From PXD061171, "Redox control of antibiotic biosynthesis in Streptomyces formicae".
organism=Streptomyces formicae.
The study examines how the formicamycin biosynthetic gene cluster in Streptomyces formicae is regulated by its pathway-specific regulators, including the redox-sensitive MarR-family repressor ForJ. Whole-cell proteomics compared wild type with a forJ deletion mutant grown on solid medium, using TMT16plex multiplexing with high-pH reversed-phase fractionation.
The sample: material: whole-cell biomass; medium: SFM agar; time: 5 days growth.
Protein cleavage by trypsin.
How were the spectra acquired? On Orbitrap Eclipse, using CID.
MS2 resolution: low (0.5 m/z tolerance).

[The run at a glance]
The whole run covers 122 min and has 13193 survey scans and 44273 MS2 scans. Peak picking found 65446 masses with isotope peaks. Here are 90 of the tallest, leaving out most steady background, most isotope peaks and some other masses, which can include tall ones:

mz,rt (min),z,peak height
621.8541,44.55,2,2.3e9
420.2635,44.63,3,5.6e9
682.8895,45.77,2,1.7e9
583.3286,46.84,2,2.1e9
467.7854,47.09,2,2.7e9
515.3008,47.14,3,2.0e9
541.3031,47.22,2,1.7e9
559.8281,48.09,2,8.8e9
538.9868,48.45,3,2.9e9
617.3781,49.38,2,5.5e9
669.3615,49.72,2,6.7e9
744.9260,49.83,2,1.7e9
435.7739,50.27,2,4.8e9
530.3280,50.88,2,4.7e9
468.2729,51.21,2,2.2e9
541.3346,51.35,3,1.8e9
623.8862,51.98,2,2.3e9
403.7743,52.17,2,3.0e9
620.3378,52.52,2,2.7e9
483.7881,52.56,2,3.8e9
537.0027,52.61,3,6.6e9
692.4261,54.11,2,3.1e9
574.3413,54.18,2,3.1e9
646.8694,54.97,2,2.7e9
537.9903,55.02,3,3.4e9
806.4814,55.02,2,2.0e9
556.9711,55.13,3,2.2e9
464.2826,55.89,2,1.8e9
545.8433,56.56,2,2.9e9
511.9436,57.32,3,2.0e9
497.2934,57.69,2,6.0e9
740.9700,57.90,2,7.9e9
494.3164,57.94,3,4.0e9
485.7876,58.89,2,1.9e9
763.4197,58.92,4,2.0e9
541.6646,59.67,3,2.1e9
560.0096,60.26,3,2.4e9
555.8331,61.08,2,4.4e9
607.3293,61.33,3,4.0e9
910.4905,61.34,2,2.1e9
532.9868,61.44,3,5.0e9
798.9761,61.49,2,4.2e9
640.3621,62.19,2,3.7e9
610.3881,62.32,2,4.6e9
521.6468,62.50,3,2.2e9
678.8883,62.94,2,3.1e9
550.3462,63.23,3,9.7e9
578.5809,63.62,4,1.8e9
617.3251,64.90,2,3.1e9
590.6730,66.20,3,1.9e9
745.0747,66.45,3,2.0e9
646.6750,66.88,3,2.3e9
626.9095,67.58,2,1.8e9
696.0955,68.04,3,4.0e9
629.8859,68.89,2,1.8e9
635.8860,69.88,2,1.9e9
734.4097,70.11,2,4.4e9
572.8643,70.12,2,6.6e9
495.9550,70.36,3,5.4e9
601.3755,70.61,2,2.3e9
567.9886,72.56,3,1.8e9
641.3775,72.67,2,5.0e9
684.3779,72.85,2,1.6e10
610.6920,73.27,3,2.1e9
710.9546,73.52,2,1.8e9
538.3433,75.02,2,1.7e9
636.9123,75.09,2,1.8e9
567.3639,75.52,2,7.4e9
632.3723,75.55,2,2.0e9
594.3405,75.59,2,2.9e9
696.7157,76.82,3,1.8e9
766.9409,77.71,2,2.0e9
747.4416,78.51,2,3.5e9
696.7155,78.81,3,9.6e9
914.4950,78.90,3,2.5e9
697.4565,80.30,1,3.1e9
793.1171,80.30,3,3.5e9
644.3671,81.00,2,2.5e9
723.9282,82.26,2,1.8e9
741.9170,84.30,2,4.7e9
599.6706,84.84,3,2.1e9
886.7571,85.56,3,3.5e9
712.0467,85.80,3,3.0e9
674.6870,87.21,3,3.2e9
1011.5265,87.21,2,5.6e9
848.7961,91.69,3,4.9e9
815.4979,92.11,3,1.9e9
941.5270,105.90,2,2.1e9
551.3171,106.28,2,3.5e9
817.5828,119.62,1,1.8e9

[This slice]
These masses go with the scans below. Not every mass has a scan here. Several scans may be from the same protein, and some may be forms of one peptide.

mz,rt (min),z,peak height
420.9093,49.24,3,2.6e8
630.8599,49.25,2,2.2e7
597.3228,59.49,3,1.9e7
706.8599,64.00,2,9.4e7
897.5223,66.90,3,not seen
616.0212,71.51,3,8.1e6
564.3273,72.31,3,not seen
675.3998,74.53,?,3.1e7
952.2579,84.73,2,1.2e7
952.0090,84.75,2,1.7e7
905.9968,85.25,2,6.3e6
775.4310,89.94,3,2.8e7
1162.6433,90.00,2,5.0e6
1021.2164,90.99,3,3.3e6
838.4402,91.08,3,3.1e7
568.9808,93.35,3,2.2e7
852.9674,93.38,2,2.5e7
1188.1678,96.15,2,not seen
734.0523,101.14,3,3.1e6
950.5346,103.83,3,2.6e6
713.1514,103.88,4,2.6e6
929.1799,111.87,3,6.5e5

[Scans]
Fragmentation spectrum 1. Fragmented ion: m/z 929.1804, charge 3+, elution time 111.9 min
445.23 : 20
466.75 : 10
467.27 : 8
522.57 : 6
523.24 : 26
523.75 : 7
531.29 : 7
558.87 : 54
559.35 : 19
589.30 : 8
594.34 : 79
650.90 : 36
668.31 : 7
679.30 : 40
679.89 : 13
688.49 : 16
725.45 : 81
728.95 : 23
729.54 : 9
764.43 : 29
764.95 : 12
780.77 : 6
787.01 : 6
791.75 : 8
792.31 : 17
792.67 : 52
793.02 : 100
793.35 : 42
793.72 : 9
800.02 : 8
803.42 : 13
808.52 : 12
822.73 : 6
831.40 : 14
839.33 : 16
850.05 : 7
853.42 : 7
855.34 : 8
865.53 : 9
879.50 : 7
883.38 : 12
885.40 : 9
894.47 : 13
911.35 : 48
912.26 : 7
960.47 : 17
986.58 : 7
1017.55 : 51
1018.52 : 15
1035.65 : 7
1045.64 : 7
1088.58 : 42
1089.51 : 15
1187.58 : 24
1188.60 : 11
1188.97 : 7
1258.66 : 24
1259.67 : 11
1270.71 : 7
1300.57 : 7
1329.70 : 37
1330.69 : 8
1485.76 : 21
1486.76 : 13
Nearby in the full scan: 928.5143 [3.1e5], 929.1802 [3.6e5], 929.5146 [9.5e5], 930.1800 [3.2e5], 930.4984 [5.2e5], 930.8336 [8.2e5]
Candidates, best first:
1. [TMTpro]-AAAAVDELAALGVAAVAGEYHSVVAR | 99%
Matched peaks: 466.75: b7++, 531.29: y5, 558.87: b9++, 589.30: b4, 594.34: y11++ or b10++, 650.90: b11++, 668.31: y6, 688.49: b5, 728.95: b13++, 764.43: b14++, 803.42: b6, 831.40: y7, 885.40: b17++, 960.47: y8, 1017.55: y9, 1018.52: y9 13C, 1045.64: b8, 1088.58: y10, 1089.51: y10 13C, 1187.58: y11, 1188.60: y11 13C, 1258.66: y12, 1259.67: y12 13C, 1270.71: b24++, 1329.70: y13, 1330.69: y13 13C, 1485.76: y15, 1486.76: y15 13C

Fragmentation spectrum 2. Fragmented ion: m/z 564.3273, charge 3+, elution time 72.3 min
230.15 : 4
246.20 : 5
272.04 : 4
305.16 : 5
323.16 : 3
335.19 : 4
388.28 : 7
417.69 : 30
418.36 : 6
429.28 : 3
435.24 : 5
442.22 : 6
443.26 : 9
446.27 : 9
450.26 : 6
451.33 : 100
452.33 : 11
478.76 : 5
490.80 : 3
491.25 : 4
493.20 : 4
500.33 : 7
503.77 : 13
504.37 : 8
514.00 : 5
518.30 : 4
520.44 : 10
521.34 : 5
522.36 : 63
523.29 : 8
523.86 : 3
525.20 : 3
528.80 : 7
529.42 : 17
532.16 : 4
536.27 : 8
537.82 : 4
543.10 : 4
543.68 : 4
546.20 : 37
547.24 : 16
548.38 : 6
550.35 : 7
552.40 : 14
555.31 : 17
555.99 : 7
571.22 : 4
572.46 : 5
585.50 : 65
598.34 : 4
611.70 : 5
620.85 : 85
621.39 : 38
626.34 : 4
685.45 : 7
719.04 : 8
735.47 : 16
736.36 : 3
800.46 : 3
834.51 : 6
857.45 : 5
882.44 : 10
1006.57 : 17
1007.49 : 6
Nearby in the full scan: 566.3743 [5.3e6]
Candidates, best first:
1. [TMTpro]-GPLYVGDYAK[TMTpro] | 99%
Matched peaks: 417.69: b5++, 429.28: y5++, 446.27: b6++, 451.33: y1, 452.33: y1 13C, 478.76: y6++, 503.77: b7++, 522.36: y2, 523.29: y2 13C, 572.46: b3, 585.50: b8++, 620.85: b9++, 685.45: y3, 735.47: b4, 736.36: b4 13C, 800.46: y4, 834.51: b5, 857.45: y5, 1006.57: b7, 1007.49: b7 13C

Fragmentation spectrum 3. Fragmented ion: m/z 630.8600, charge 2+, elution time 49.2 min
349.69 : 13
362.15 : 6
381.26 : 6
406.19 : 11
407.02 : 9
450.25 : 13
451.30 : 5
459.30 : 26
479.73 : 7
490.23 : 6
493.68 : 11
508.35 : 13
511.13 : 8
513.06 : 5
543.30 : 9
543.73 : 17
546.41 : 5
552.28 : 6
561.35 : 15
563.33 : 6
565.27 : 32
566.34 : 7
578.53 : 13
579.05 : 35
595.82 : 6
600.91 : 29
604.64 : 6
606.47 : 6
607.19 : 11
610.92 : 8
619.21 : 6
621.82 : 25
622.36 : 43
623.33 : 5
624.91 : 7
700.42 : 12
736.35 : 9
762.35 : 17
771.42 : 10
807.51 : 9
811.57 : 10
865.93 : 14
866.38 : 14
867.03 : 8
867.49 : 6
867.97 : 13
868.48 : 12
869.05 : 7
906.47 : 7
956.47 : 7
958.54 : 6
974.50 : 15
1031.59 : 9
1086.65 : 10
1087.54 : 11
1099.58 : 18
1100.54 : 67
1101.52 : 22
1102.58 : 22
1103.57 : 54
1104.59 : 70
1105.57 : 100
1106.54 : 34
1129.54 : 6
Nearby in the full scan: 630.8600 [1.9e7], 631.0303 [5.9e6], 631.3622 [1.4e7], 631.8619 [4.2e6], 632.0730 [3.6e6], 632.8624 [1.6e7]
Candidates, best first:
1. [TMTpro]-GQAHLFGAR | 99%
Matched peaks: 362.15: b1, 450.25: y4, 451.30: y4 13C, 490.23: b2, 543.30: b3-H2O, 546.41: y5-NH3, 561.35: b3, 563.33: y5, 621.82: precursor-H2O++, 700.42: y6, 771.42: y7, 811.57: b5, 958.54: b6, 1086.65: b8

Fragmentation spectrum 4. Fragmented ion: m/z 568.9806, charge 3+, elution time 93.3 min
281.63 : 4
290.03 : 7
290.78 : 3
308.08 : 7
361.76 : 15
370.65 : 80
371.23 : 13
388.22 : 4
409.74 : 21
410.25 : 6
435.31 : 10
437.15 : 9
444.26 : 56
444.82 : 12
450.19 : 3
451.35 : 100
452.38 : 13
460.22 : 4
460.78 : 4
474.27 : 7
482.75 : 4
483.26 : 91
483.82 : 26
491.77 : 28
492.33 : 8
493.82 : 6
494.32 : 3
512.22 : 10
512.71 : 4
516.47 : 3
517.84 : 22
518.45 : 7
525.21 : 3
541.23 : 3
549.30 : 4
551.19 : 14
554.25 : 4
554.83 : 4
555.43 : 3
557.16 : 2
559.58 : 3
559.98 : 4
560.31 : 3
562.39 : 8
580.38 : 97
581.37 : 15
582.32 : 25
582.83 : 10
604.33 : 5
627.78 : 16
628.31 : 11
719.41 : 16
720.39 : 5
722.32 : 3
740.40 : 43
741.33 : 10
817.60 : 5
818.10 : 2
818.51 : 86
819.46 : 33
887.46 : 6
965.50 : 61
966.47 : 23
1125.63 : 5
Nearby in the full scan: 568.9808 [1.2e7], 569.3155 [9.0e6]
Candidates, best first:
1. [TMTpro]-WIDVFC[Carbamidomethyl]EK[TMTpro] | 99%
Matched peaks: 370.65: y3++, 409.74: b4++, 435.31: y4-H2O++, 444.26: y4++, 451.35: y1, 452.38: y1 13C, 474.27: b5-H2O++, 483.26: b5++, 493.82: y5++, 551.19: y6++, 554.25: b6-H2O++, 562.39: y2-H2O, 580.38: y2, 581.37: y2 13C, 604.33: b2, 627.78: b7++, 719.41: b3, 720.39: b3 13C, 722.32: y3-H2O, 740.40: y3, 741.33: y3 13C, 818.51: b4, 819.46: b4 13C, 887.46: y4, 965.50: b5, 966.47: b5 13C, 1125.63: b6

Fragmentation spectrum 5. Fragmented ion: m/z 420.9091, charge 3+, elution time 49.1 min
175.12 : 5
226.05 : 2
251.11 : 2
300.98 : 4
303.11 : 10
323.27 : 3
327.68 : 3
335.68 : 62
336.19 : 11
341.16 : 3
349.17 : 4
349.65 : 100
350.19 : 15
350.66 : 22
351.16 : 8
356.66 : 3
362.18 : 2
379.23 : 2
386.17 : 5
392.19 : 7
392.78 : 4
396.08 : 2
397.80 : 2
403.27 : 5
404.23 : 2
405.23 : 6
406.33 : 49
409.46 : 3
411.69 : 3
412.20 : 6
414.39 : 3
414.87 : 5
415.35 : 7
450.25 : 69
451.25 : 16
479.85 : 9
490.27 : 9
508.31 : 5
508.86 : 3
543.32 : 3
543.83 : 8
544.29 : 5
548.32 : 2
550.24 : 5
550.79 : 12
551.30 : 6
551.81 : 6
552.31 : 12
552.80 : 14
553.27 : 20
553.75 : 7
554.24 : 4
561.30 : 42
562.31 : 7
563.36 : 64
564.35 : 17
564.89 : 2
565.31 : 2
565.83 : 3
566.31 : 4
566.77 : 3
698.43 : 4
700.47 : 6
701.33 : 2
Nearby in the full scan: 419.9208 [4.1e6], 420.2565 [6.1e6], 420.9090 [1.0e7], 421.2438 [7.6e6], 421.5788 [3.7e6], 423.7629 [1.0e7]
The same neutral mass as scan 3, at another charge and at about the same time. Shared peaks include scan 3's b1, b2, b3 and y5.
Candidates, best first:
1. [TMTpro]-GQAHLFGAR | 99%
Matched peaks: 175.12: y1, 303.11: y3, 349.65: b4++, 362.18: b1, 386.17: y7++, 406.33: b5++, 450.25: y4 or y8++, 479.85: b6++, 490.27: b2, 508.31: b7++, 543.32: b3-H2O, 543.83: b8++, 561.30: b3, 562.31: b3 13C, 563.36: y5, 564.35: y5 13C, 698.43: b4

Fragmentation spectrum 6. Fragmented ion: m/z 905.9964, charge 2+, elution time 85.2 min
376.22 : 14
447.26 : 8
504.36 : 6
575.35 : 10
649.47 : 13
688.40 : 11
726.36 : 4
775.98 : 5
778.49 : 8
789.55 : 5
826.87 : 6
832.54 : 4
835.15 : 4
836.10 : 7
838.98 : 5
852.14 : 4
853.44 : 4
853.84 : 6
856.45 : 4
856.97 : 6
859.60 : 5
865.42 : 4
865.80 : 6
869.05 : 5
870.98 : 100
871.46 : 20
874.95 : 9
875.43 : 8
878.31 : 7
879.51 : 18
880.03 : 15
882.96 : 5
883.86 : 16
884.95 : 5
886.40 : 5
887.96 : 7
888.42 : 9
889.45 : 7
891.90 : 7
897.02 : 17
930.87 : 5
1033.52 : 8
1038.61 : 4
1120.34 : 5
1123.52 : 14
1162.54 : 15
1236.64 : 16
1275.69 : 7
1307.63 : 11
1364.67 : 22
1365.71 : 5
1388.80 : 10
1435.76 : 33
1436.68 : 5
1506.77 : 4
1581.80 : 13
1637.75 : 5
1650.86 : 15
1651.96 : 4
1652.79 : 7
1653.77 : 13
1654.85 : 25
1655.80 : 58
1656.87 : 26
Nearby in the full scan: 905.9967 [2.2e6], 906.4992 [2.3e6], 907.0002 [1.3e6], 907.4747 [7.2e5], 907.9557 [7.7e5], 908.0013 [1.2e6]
Candidates, best first:
1. [TMTpro]-AAGALTDEELLTFR | 99%
Matched peaks: 376.22: b1, 447.26: b2, 504.36: b3, 575.35: b4, 649.47: y5, 688.40: b5, 778.49: y6, 789.55: b6, 886.40: b7-H2O, 897.02: precursor-H2O++, 1033.52: b8, 1123.52: y9, 1162.54: b9, 1236.64: y10, 1275.69: b10, 1307.63: y11, 1364.67: y12, 1365.71: y12 13C, 1388.80: b11, 1435.76: y13, 1436.68: y13 13C

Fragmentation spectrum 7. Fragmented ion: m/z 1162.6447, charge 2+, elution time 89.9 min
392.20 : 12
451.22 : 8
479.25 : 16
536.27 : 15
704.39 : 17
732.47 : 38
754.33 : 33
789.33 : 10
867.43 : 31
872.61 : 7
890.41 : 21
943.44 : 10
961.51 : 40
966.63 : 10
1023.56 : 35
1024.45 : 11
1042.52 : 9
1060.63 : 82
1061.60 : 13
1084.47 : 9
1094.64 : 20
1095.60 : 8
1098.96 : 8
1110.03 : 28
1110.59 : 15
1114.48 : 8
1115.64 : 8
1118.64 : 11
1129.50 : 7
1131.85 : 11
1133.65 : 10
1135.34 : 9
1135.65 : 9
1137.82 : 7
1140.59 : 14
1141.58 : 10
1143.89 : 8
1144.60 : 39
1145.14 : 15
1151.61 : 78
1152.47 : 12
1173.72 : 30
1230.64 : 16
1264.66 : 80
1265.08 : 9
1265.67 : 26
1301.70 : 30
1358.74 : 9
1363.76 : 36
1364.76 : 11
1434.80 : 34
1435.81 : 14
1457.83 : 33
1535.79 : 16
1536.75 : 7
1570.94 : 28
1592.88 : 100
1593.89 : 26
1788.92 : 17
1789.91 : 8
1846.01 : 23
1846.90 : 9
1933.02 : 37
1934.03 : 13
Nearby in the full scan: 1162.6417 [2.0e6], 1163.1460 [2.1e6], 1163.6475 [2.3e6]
Candidates, best first:
1. [TMTpro]-SSGPVGTAVIGAGVISSEYLR | 99%
Matched peaks: 392.20: b1, 451.22: y3 or a2, 479.25: b2, 536.27: b3, 704.39: a5, 732.47: b5, 754.33: y6, 789.33: b6, 867.43: y7, 872.61: b7-H2O, 890.41: b7, 943.44: b8-H2O, 961.51: b8, 966.63: y8, 1023.56: y9, 1024.45: y9 13C, 1042.52: b9-H2O, 1060.63: b9, 1061.60: b9 13C, 1094.64: y10, 1095.60: y10 13C, 1133.65: y11-H2O, 1151.61: y11, 1152.47: y11 13C, 1173.72: b10, 1230.64: b11, 1264.66: y12, 1301.70: b12, 1358.74: b13, 1363.76: y13, 1364.76: y13 13C, 1434.80: y14, 1435.81: y14 13C, 1457.83: b14, 1535.79: y15, 1536.75: y15 13C, 1570.94: b15, 1592.88: y16, 1593.89: y16 13C, 1788.92: y18, 1789.91: y18 13C, 1846.01: y19, 1846.90: y19 13C, 1933.02: y20, 1934.03: y20 13C

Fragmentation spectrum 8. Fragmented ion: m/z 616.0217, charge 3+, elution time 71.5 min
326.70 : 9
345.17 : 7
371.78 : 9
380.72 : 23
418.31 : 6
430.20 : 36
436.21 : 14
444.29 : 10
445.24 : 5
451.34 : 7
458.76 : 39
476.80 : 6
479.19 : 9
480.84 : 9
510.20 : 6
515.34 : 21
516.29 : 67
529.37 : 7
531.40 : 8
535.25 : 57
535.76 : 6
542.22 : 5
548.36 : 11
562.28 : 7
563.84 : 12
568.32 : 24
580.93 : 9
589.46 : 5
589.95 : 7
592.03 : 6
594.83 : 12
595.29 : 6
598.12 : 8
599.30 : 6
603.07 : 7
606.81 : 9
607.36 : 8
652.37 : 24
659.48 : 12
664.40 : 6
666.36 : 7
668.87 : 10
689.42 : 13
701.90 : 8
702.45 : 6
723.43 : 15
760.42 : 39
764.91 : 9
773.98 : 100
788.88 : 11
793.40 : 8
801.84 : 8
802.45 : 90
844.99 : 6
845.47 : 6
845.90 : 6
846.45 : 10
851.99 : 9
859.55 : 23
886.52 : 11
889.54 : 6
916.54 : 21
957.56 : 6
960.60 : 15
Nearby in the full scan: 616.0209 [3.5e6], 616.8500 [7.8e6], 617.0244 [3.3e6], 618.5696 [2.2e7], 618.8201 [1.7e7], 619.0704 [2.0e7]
Candidates, best first:
1. [TMTpro]-LLQTEAYAHAVVAR | 99%
Matched peaks: 326.70: y6++, 345.17: y3, 418.31: b1, 444.29: y4, 479.19: y9++, 515.34: y5, 531.40: b2, 562.28: b7++, 652.37: y6, 659.48: b3, 666.36: b9++, 701.90: b10++, 723.43: y7, 760.42: b4, 886.52: y8, 889.54: b5, 957.56: y9, 960.60: b6

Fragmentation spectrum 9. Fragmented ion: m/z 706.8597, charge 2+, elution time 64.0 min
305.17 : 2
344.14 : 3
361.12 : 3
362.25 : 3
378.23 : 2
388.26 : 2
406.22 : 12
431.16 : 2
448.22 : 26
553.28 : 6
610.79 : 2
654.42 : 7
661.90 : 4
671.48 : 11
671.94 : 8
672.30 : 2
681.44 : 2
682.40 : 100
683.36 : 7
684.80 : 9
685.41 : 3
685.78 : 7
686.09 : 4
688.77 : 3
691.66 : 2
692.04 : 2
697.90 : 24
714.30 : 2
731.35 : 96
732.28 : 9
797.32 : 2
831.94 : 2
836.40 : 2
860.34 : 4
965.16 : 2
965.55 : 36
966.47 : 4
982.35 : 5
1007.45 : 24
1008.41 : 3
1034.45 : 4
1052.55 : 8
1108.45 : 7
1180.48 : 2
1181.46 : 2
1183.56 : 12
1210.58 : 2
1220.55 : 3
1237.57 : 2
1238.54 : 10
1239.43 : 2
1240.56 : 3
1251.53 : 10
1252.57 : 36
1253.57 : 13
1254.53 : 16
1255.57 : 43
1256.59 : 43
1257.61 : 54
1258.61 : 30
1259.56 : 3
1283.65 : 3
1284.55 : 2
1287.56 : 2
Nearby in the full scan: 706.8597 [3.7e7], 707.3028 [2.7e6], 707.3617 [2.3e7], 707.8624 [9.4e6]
Candidates, best first:
1. [TMTpro]-TFEPGESWR | 99%
Matched peaks: 344.14: y2-NH3, 361.12: y2, 378.23: a1, 406.22: b1, 431.16: y3-NH3, 448.22: y3, 553.28: b2, 654.42: a3, 682.40: b3, 683.36: b3 13C, 697.90: precursor-H2O++, 731.35: y6, 732.28: y6 13C, 860.34: y7, 965.55: b6, 966.47: b6 13C, 1007.45: y8, 1008.41: y8 13C, 1034.45: b7-H2O, 1052.55: b7, 1210.58: a8, 1220.55: b8-H2O, 1238.54: b8, 1239.43: b8 13C

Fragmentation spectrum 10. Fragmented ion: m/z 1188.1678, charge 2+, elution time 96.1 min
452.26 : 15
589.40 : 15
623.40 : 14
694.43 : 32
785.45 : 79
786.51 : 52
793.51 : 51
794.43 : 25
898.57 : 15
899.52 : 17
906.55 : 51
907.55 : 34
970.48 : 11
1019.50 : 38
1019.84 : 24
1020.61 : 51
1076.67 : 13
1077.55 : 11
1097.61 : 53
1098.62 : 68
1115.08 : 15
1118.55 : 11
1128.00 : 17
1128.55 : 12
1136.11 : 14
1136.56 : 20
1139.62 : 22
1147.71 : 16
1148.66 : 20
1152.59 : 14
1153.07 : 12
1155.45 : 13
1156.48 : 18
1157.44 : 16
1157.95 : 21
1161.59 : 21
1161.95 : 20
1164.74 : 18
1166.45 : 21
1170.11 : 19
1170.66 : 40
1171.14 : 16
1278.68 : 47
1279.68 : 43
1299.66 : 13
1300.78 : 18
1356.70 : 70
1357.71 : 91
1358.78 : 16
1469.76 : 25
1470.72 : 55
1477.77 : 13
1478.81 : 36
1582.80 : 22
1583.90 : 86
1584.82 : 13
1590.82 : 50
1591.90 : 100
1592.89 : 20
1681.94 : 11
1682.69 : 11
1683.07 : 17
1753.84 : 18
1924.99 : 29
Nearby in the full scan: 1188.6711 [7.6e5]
Candidates, best first:
1. [TMTpro]-FGNAVLLGSDQALPVAELTR | 99%
Matched peaks: 452.26: b1, 589.40: y5, 623.40: b3, 694.43: b4, 785.45: y7, 786.51: y7 13C, 793.51: b5, 794.43: b5 13C, 898.57: y8, 906.55: b6, 907.55: b6 13C, 1019.50: b7, 1076.67: b8, 1077.55: b8 13C, 1097.61: y10, 1278.68: b10, 1279.68: b10 13C, 1299.66: y12, 1356.70: y13, 1469.76: y14, 1477.77: b12, 1582.80: y15, 1590.82: b13, 1681.94: y16

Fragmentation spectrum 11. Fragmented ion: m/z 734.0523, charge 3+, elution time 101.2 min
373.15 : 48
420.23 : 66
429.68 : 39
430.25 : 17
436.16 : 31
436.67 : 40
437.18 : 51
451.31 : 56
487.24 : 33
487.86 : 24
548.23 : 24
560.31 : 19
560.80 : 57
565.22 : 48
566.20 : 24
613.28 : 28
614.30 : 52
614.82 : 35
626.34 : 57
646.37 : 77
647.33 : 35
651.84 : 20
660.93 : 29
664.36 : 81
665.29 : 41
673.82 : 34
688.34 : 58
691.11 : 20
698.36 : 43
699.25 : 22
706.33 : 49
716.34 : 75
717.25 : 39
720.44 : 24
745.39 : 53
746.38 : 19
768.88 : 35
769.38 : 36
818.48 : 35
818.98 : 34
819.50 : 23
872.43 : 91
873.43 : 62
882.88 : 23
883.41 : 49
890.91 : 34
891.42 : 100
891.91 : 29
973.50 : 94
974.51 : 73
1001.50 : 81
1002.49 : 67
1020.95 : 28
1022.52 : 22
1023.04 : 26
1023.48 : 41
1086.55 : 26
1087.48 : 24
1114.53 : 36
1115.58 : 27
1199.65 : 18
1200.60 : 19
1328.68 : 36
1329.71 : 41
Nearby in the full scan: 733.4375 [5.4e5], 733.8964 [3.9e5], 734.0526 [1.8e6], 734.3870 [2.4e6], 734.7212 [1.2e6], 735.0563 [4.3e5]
Candidates, best first:
1. [TMTpro]-DPEVLDLIEHAVESSSR | 99%
Matched peaks: 420.23: b1, 436.16: y4, 437.18: y8++, 548.23: y5-NH3, 565.22: y5, 566.20: y5 13C, 614.30: y11++, 646.37: b3, 647.33: b3 13C, 664.36: y6, 665.29: y6 13C, 745.39: b4, 746.38: b4 13C, 768.88: b11++, 818.48: b12++, 872.43: y8, 873.43: y8 13C, 883.41: b13++, 891.42: y16++, 973.50: b6, 974.51: b6 13C, 1001.50: y9, 1086.55: b7, 1114.53: y10, 1115.58: y10 13C, 1199.65: b8, 1328.68: b9

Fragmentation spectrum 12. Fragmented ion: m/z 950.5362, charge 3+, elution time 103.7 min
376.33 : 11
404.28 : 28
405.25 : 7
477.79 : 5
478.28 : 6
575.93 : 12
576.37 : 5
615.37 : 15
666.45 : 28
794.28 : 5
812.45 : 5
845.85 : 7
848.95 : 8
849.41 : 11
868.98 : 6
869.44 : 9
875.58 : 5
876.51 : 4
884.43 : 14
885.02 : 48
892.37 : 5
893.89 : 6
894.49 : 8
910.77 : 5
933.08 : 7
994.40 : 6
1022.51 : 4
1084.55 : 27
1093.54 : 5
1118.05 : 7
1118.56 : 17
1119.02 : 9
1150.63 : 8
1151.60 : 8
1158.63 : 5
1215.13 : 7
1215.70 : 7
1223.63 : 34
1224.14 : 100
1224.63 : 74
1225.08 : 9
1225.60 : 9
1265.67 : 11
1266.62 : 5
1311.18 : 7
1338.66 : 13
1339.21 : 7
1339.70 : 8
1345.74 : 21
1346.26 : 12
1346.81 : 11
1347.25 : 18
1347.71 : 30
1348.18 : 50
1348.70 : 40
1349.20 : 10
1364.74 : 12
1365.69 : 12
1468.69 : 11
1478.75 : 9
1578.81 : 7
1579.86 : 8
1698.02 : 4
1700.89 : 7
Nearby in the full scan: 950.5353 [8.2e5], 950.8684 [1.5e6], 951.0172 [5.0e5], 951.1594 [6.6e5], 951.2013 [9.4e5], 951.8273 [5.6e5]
Candidates, best first:
1. [TMTpro]-VPNPLEFGITIVDEEGK[TMTpro]VER | 99%
Matched peaks: 376.33: a1, 404.28: b1, 405.25: b1 13C, 575.93: y7++, 615.37: b3, 892.37: y5, 1084.55: b7-NH3, 1118.56: y17++, 1150.63: y7, 1158.63: b8, 1223.63: y19++, 1224.63: b17++, 1265.67: y8, 1266.62: y8 13C, 1338.66: b19++, 1347.71: y9-NH3, 1364.74: y9, 1365.69: y9 13C, 1578.81: y11

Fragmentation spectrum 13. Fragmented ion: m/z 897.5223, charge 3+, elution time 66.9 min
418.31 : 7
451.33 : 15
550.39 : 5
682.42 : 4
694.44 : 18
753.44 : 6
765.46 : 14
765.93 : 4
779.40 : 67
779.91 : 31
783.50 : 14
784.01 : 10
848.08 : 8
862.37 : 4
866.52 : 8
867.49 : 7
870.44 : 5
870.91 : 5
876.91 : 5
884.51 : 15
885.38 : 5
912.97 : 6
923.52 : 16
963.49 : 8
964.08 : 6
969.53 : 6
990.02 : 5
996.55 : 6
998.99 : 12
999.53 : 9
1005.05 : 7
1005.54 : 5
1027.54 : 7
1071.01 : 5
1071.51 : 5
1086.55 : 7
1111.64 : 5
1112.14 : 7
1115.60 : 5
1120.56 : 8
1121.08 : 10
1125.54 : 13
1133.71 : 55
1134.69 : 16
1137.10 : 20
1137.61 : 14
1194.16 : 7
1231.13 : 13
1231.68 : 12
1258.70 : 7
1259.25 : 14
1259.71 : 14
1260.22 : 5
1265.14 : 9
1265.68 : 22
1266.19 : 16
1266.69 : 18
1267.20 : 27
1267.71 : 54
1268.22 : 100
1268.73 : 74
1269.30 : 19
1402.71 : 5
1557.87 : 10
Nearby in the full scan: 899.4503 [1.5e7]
Candidates, best first:
1. [TMTpro]-LTYANEEK[TMTpro]PLGTAGSVK[TMTpro] | 99%
Matched peaks: 418.31: b1, 451.33: y1, 550.39: y2, 682.42: b3, 694.44: y4, 753.44: b4, 765.46: y5, 779.40: b8++, 783.50: y10++, 848.08: y11++, 866.52: y6, 867.49: b5, 884.51: b10++, 923.52: y7, 963.49: b12++, 969.53: y13++, 990.02: b13-H2O++, 996.55: b6, 998.99: b13++, 1005.05: y14++, 1027.54: b14++, 1071.01: b15++, 1086.55: y15++, 1111.64: b16-H2O++, 1121.08: b16++, 1125.54: b7, 1133.71: y9, 1134.69: y9 13C, 1137.10: y16++, 1557.87: b8

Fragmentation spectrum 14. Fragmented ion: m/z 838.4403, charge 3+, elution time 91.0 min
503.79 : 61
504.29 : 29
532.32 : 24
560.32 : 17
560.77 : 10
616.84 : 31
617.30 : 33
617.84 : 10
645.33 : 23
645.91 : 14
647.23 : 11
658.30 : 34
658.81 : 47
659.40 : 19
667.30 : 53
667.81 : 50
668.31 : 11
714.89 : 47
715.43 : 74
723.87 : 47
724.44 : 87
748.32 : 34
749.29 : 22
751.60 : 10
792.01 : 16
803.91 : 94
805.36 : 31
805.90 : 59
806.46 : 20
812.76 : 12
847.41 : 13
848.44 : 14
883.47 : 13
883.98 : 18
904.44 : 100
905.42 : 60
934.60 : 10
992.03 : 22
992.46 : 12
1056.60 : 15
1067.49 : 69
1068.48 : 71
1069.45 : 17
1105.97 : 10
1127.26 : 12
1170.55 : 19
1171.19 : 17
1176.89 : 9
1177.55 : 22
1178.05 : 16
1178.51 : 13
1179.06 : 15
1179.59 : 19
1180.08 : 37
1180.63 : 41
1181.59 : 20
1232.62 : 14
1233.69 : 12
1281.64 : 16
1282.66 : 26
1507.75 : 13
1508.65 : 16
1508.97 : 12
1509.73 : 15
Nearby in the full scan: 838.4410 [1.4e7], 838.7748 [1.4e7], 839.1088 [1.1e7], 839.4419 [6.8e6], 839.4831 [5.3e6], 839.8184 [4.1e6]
Candidates, best first:
1. [TMTpro]-SRDVEDLLTLYGVTDEVER | 99%
Matched peaks: 503.79: b6++, 532.32: y4, 560.32: b7++, 617.30: b8++, 645.33: b3-H2O, 647.23: y5, 667.30: b9++, 714.89: b10-H2O++, 723.87: b10++, 748.32: y6, 749.29: y6 13C, 805.90: b11++, 847.41: y7, 883.98: b13++, 904.44: y8, 905.42: y8 13C, 1067.49: y9, 1180.63: y10, 1181.59: y10 13C, 1232.62: b8, 1233.69: b8 13C, 1281.64: y11, 1507.75: y13

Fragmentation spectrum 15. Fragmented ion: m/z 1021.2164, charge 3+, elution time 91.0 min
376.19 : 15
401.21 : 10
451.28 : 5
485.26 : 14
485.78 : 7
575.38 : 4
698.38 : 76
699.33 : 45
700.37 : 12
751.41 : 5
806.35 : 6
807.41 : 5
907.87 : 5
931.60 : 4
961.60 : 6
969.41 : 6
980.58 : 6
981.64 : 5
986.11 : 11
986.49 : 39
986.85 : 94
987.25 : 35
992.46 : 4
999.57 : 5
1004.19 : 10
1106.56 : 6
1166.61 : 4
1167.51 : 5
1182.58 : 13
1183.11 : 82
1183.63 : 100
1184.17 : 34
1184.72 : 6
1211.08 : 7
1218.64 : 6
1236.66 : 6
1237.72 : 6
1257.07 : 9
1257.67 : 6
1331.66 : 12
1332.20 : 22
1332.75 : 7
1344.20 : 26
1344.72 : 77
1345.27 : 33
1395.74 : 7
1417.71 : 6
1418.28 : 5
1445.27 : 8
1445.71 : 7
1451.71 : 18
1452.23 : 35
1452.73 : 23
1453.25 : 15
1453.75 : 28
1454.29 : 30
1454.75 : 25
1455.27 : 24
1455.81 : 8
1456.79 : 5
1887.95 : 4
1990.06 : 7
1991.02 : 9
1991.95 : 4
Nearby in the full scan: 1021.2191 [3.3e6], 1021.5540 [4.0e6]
Candidates, best first:
1. [TMTpro]-APGISVLQWAGAPVQVVDRDPAEPER | 70%
Matched peaks: 376.19: b1, 401.21: y3, 485.26: y8++, 698.38: y6, 699.33: y6 13C, 969.41: y8, 980.58: b17-H2O++, 1183.11: b20++, 1183.63: y10, 1331.66: b23++, 1344.20: y25++

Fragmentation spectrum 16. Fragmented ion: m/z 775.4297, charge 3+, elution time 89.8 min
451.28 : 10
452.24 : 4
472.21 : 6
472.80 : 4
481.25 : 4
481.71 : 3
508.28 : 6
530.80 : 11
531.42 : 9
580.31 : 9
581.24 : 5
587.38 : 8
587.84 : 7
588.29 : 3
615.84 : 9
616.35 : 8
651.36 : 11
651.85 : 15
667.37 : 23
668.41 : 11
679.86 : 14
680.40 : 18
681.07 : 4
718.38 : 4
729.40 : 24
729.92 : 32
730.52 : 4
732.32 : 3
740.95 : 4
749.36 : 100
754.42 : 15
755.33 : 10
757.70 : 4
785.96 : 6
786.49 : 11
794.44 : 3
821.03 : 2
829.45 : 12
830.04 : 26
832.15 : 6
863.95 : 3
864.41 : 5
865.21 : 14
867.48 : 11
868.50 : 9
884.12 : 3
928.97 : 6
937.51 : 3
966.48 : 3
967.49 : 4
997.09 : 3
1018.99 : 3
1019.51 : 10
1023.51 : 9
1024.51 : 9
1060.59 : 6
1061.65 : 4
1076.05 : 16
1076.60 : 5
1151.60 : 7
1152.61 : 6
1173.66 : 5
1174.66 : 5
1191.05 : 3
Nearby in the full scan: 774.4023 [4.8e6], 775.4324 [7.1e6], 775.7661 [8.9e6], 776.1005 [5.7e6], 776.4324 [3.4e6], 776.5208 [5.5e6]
Same neutral mass as scan 7, in a different charge state and at about the same time. The peaks in common include scan 7's b9, b10, y6, y7, y8, y9 and y11.
Candidates, best first:
1. [TMTpro]-SSGPVGTAVIGAGVISSEYLR | 99%
Matched peaks: 451.28: y3, 452.24: y3 13C, 508.28: a3, 530.80: b9++, 580.31: y4, 587.38: b10++, 615.84: b11++, 651.85: b12++, 667.37: y5, 668.41: y5 13C, 679.86: b13++, 729.92: b14++, 754.42: y6, 785.96: b15++, 829.45: b16++, 867.48: y7, 937.51: b18++, 966.48: y8, 1019.51: b19++, 1023.51: y9, 1060.59: b9, 1061.65: b9 13C, 1076.05: b20++, 1076.60: y10-H2O, 1151.60: y11, 1152.61: y11 13C, 1173.66: b10

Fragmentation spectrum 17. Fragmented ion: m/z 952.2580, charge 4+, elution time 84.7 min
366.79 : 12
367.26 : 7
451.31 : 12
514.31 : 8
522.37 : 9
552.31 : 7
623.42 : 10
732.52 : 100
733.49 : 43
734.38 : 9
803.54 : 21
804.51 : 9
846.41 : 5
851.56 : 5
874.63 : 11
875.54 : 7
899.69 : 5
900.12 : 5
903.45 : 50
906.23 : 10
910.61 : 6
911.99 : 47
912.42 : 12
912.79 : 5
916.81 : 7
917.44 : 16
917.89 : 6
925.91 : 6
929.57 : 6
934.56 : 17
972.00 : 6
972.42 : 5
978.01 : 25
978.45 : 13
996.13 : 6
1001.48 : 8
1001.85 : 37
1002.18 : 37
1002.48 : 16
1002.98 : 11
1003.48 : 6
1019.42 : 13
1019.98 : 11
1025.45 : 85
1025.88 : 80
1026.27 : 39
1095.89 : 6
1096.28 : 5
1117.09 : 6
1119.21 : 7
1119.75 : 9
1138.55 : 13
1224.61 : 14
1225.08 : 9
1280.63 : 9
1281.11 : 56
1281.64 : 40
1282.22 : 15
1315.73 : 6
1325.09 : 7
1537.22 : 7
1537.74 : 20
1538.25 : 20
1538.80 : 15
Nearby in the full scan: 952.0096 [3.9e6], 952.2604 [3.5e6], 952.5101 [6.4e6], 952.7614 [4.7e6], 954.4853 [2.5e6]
Candidates, best first:
1. [TMTpro]-TDSGSPVAVAVVVEDSDADRGDISGGGLAAPIAK[TMTpro] via the M+1 peak | 90%
Matched peaks: 366.79: y4++, 451.31: y1, 522.37: y2, 623.42: y11++, 732.52: y4, 733.49: y4 13C, 803.54: y5, 804.51: y5 13C, 874.63: y6, 875.54: y6 13C, 929.57: y26+++, 1001.48: b8-H2O, 1002.18: b18++, 1019.42: b8, 1138.55: b20++, 1281.11: b23++, 1537.74: b30++

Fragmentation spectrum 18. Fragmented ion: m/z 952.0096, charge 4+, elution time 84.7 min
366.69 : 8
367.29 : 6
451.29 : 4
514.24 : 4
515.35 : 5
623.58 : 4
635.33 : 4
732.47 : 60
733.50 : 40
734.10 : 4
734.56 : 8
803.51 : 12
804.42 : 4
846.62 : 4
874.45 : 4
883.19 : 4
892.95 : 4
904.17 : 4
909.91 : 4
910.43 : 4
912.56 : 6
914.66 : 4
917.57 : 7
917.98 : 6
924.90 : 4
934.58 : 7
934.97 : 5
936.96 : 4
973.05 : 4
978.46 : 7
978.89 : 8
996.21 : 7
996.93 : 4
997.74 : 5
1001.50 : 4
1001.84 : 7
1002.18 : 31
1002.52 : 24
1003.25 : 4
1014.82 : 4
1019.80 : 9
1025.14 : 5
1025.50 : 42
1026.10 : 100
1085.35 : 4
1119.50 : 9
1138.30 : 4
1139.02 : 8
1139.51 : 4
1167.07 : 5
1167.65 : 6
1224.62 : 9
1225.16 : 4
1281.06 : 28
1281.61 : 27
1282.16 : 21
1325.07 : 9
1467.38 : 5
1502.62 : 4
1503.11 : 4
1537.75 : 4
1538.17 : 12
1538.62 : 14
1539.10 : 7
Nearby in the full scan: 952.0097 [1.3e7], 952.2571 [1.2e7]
Candidates, best first:
1. [TMTpro]-TDSGSPVAVAVVVEDSDADRGDISGGGLAAPIAK[TMTpro] | 90%
Matched peaks: 366.69: y4++, 451.29: y1, 635.33: y3, 732.47: y4, 803.51: y5, 804.42: y5 13C, 874.45: y6, 936.96: y17++, 1001.50: b8-H2O, 1002.18: b18++, 1138.30: b20++, 1281.06: b23++

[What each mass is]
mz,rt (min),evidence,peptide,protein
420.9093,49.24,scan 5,[TMTpro]-GQAHLFGAR,Mannose-1-phosphate guanylyltransferase / Phosphomannomutase (A0A291Q3S1)
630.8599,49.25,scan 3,[TMTpro]-GQAHLFGAR,Mannose-1-phosphate guanylyltransferase / Phosphomannomutase (A0A291Q3S1)
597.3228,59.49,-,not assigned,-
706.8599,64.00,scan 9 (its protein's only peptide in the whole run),[TMTpro]-TFEPGESWR,Isopeptidase T (A0A291QFA7) (rests on one peptide)
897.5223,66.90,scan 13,[TMTpro]-LTYANEEK[TMTpro]PLGTAGSVK[TMTpro],Mannose-1-phosphate guanylyltransferase / Phosphomannomutase (A0A291Q3S1)
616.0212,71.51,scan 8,[TMTpro]-LLQTEAYAHAVVAR,Putative DNA-binding protein (A0A291QD93)
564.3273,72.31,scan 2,[TMTpro]-GPLYVGDYAK[TMTpro],Mannose-1-phosphate guanylyltransferase / Phosphomannomutase (A0A291Q3S1)
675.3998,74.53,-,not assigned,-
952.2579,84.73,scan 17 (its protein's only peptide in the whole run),[TMTpro]-TDSGSPVAVAVVVEDSDADRGDISGGGLAAPIAK[TMTpro] via the M+1 peak,"Peptidoglycan D,D-transpeptidase PbpA (A0A291QC99) (rests on one peptide)"
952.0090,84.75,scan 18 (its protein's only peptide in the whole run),[TMTpro]-TDSGSPVAVAVVVEDSDADRGDISGGGLAAPIAK[TMTpro],"Peptidoglycan D,D-transpeptidase PbpA (A0A291QC99) (rests on one peptide)"
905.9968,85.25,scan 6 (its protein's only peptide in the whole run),[TMTpro]-AAGALTDEELLTFR,Transketolase (A0A291QJ74) (rests on one peptide)
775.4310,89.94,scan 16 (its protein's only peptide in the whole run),[TMTpro]-SSGPVGTAVIGAGVISSEYLR,NADH-dependent dehydrogenase (A0A291Q2V0) (rests on one peptide)
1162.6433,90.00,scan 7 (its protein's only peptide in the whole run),[TMTpro]-SSGPVGTAVIGAGVISSEYLR,NADH-dependent dehydrogenase (A0A291Q2V0) (rests on one peptide)
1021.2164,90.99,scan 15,[TMTpro]-APGISVLQWAGAPVQVVDRDPAEPER (uncertain),"High-affinity leucine-specific transport system, periplasmic binding protein LivK (A0A291QMN8), if the peptide is right"
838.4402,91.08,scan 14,[TMTpro]-SRDVEDLLTLYGVTDEVER,Putative DNA-binding protein (A0A291QD93)
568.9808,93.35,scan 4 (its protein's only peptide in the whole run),[TMTpro]-WIDVFC[Carbamidomethyl]EK[TMTpro],hutI (rests on one peptide)
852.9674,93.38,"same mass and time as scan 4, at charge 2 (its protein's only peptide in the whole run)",[TMTpro]-WIDVFC[Carbamidomethyl]EK[TMTpro],hutI (rests on one peptide)
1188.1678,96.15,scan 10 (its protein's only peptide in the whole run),[TMTpro]-FGNAVLLGSDQALPVAELTR,Spermidine synthase (A0A291Q846) (rests on one peptide)
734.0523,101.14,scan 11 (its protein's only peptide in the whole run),[TMTpro]-DPEVLDLIEHAVESSSR,HEAT repeat domain-containing protein (A0A291Q3S3) (rests on one peptide)
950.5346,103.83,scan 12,[TMTpro]-VPNPLEFGITIVDEEGK[TMTpro]VER,Mannose-1-phosphate guanylyltransferase / Phosphomannomutase (A0A291Q3S1)
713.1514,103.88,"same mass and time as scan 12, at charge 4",[TMTpro]-VPNPLEFGITIVDEEGK[TMTpro]VER,Mannose-1-phosphate guanylyltransferase / Phosphomannomutase (A0A291Q3S1)
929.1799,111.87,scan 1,[TMTpro]-AAAAVDELAALGVAAVAGEYHSVVAR,"High-affinity leucine-specific transport system, periplasmic binding protein LivK (A0A291QMN8)"

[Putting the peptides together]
- Scans 2, 3, 5, 12 and 13: 4 peptides of Mannose-1-phosphate guanylyltransferase / Phosphomannomutase (KY5_1117c, A0A291Q3S1). These scans cover residues 74-90, 135-154, 266-275 and 380-388 of its 831 residues.
- Scans 8 and 14: 2 peptides of Putative DNA-binding protein (KY5_4436, A0A291QD93). These scans cover residues 57-75 and 126-139 of its 287 residues.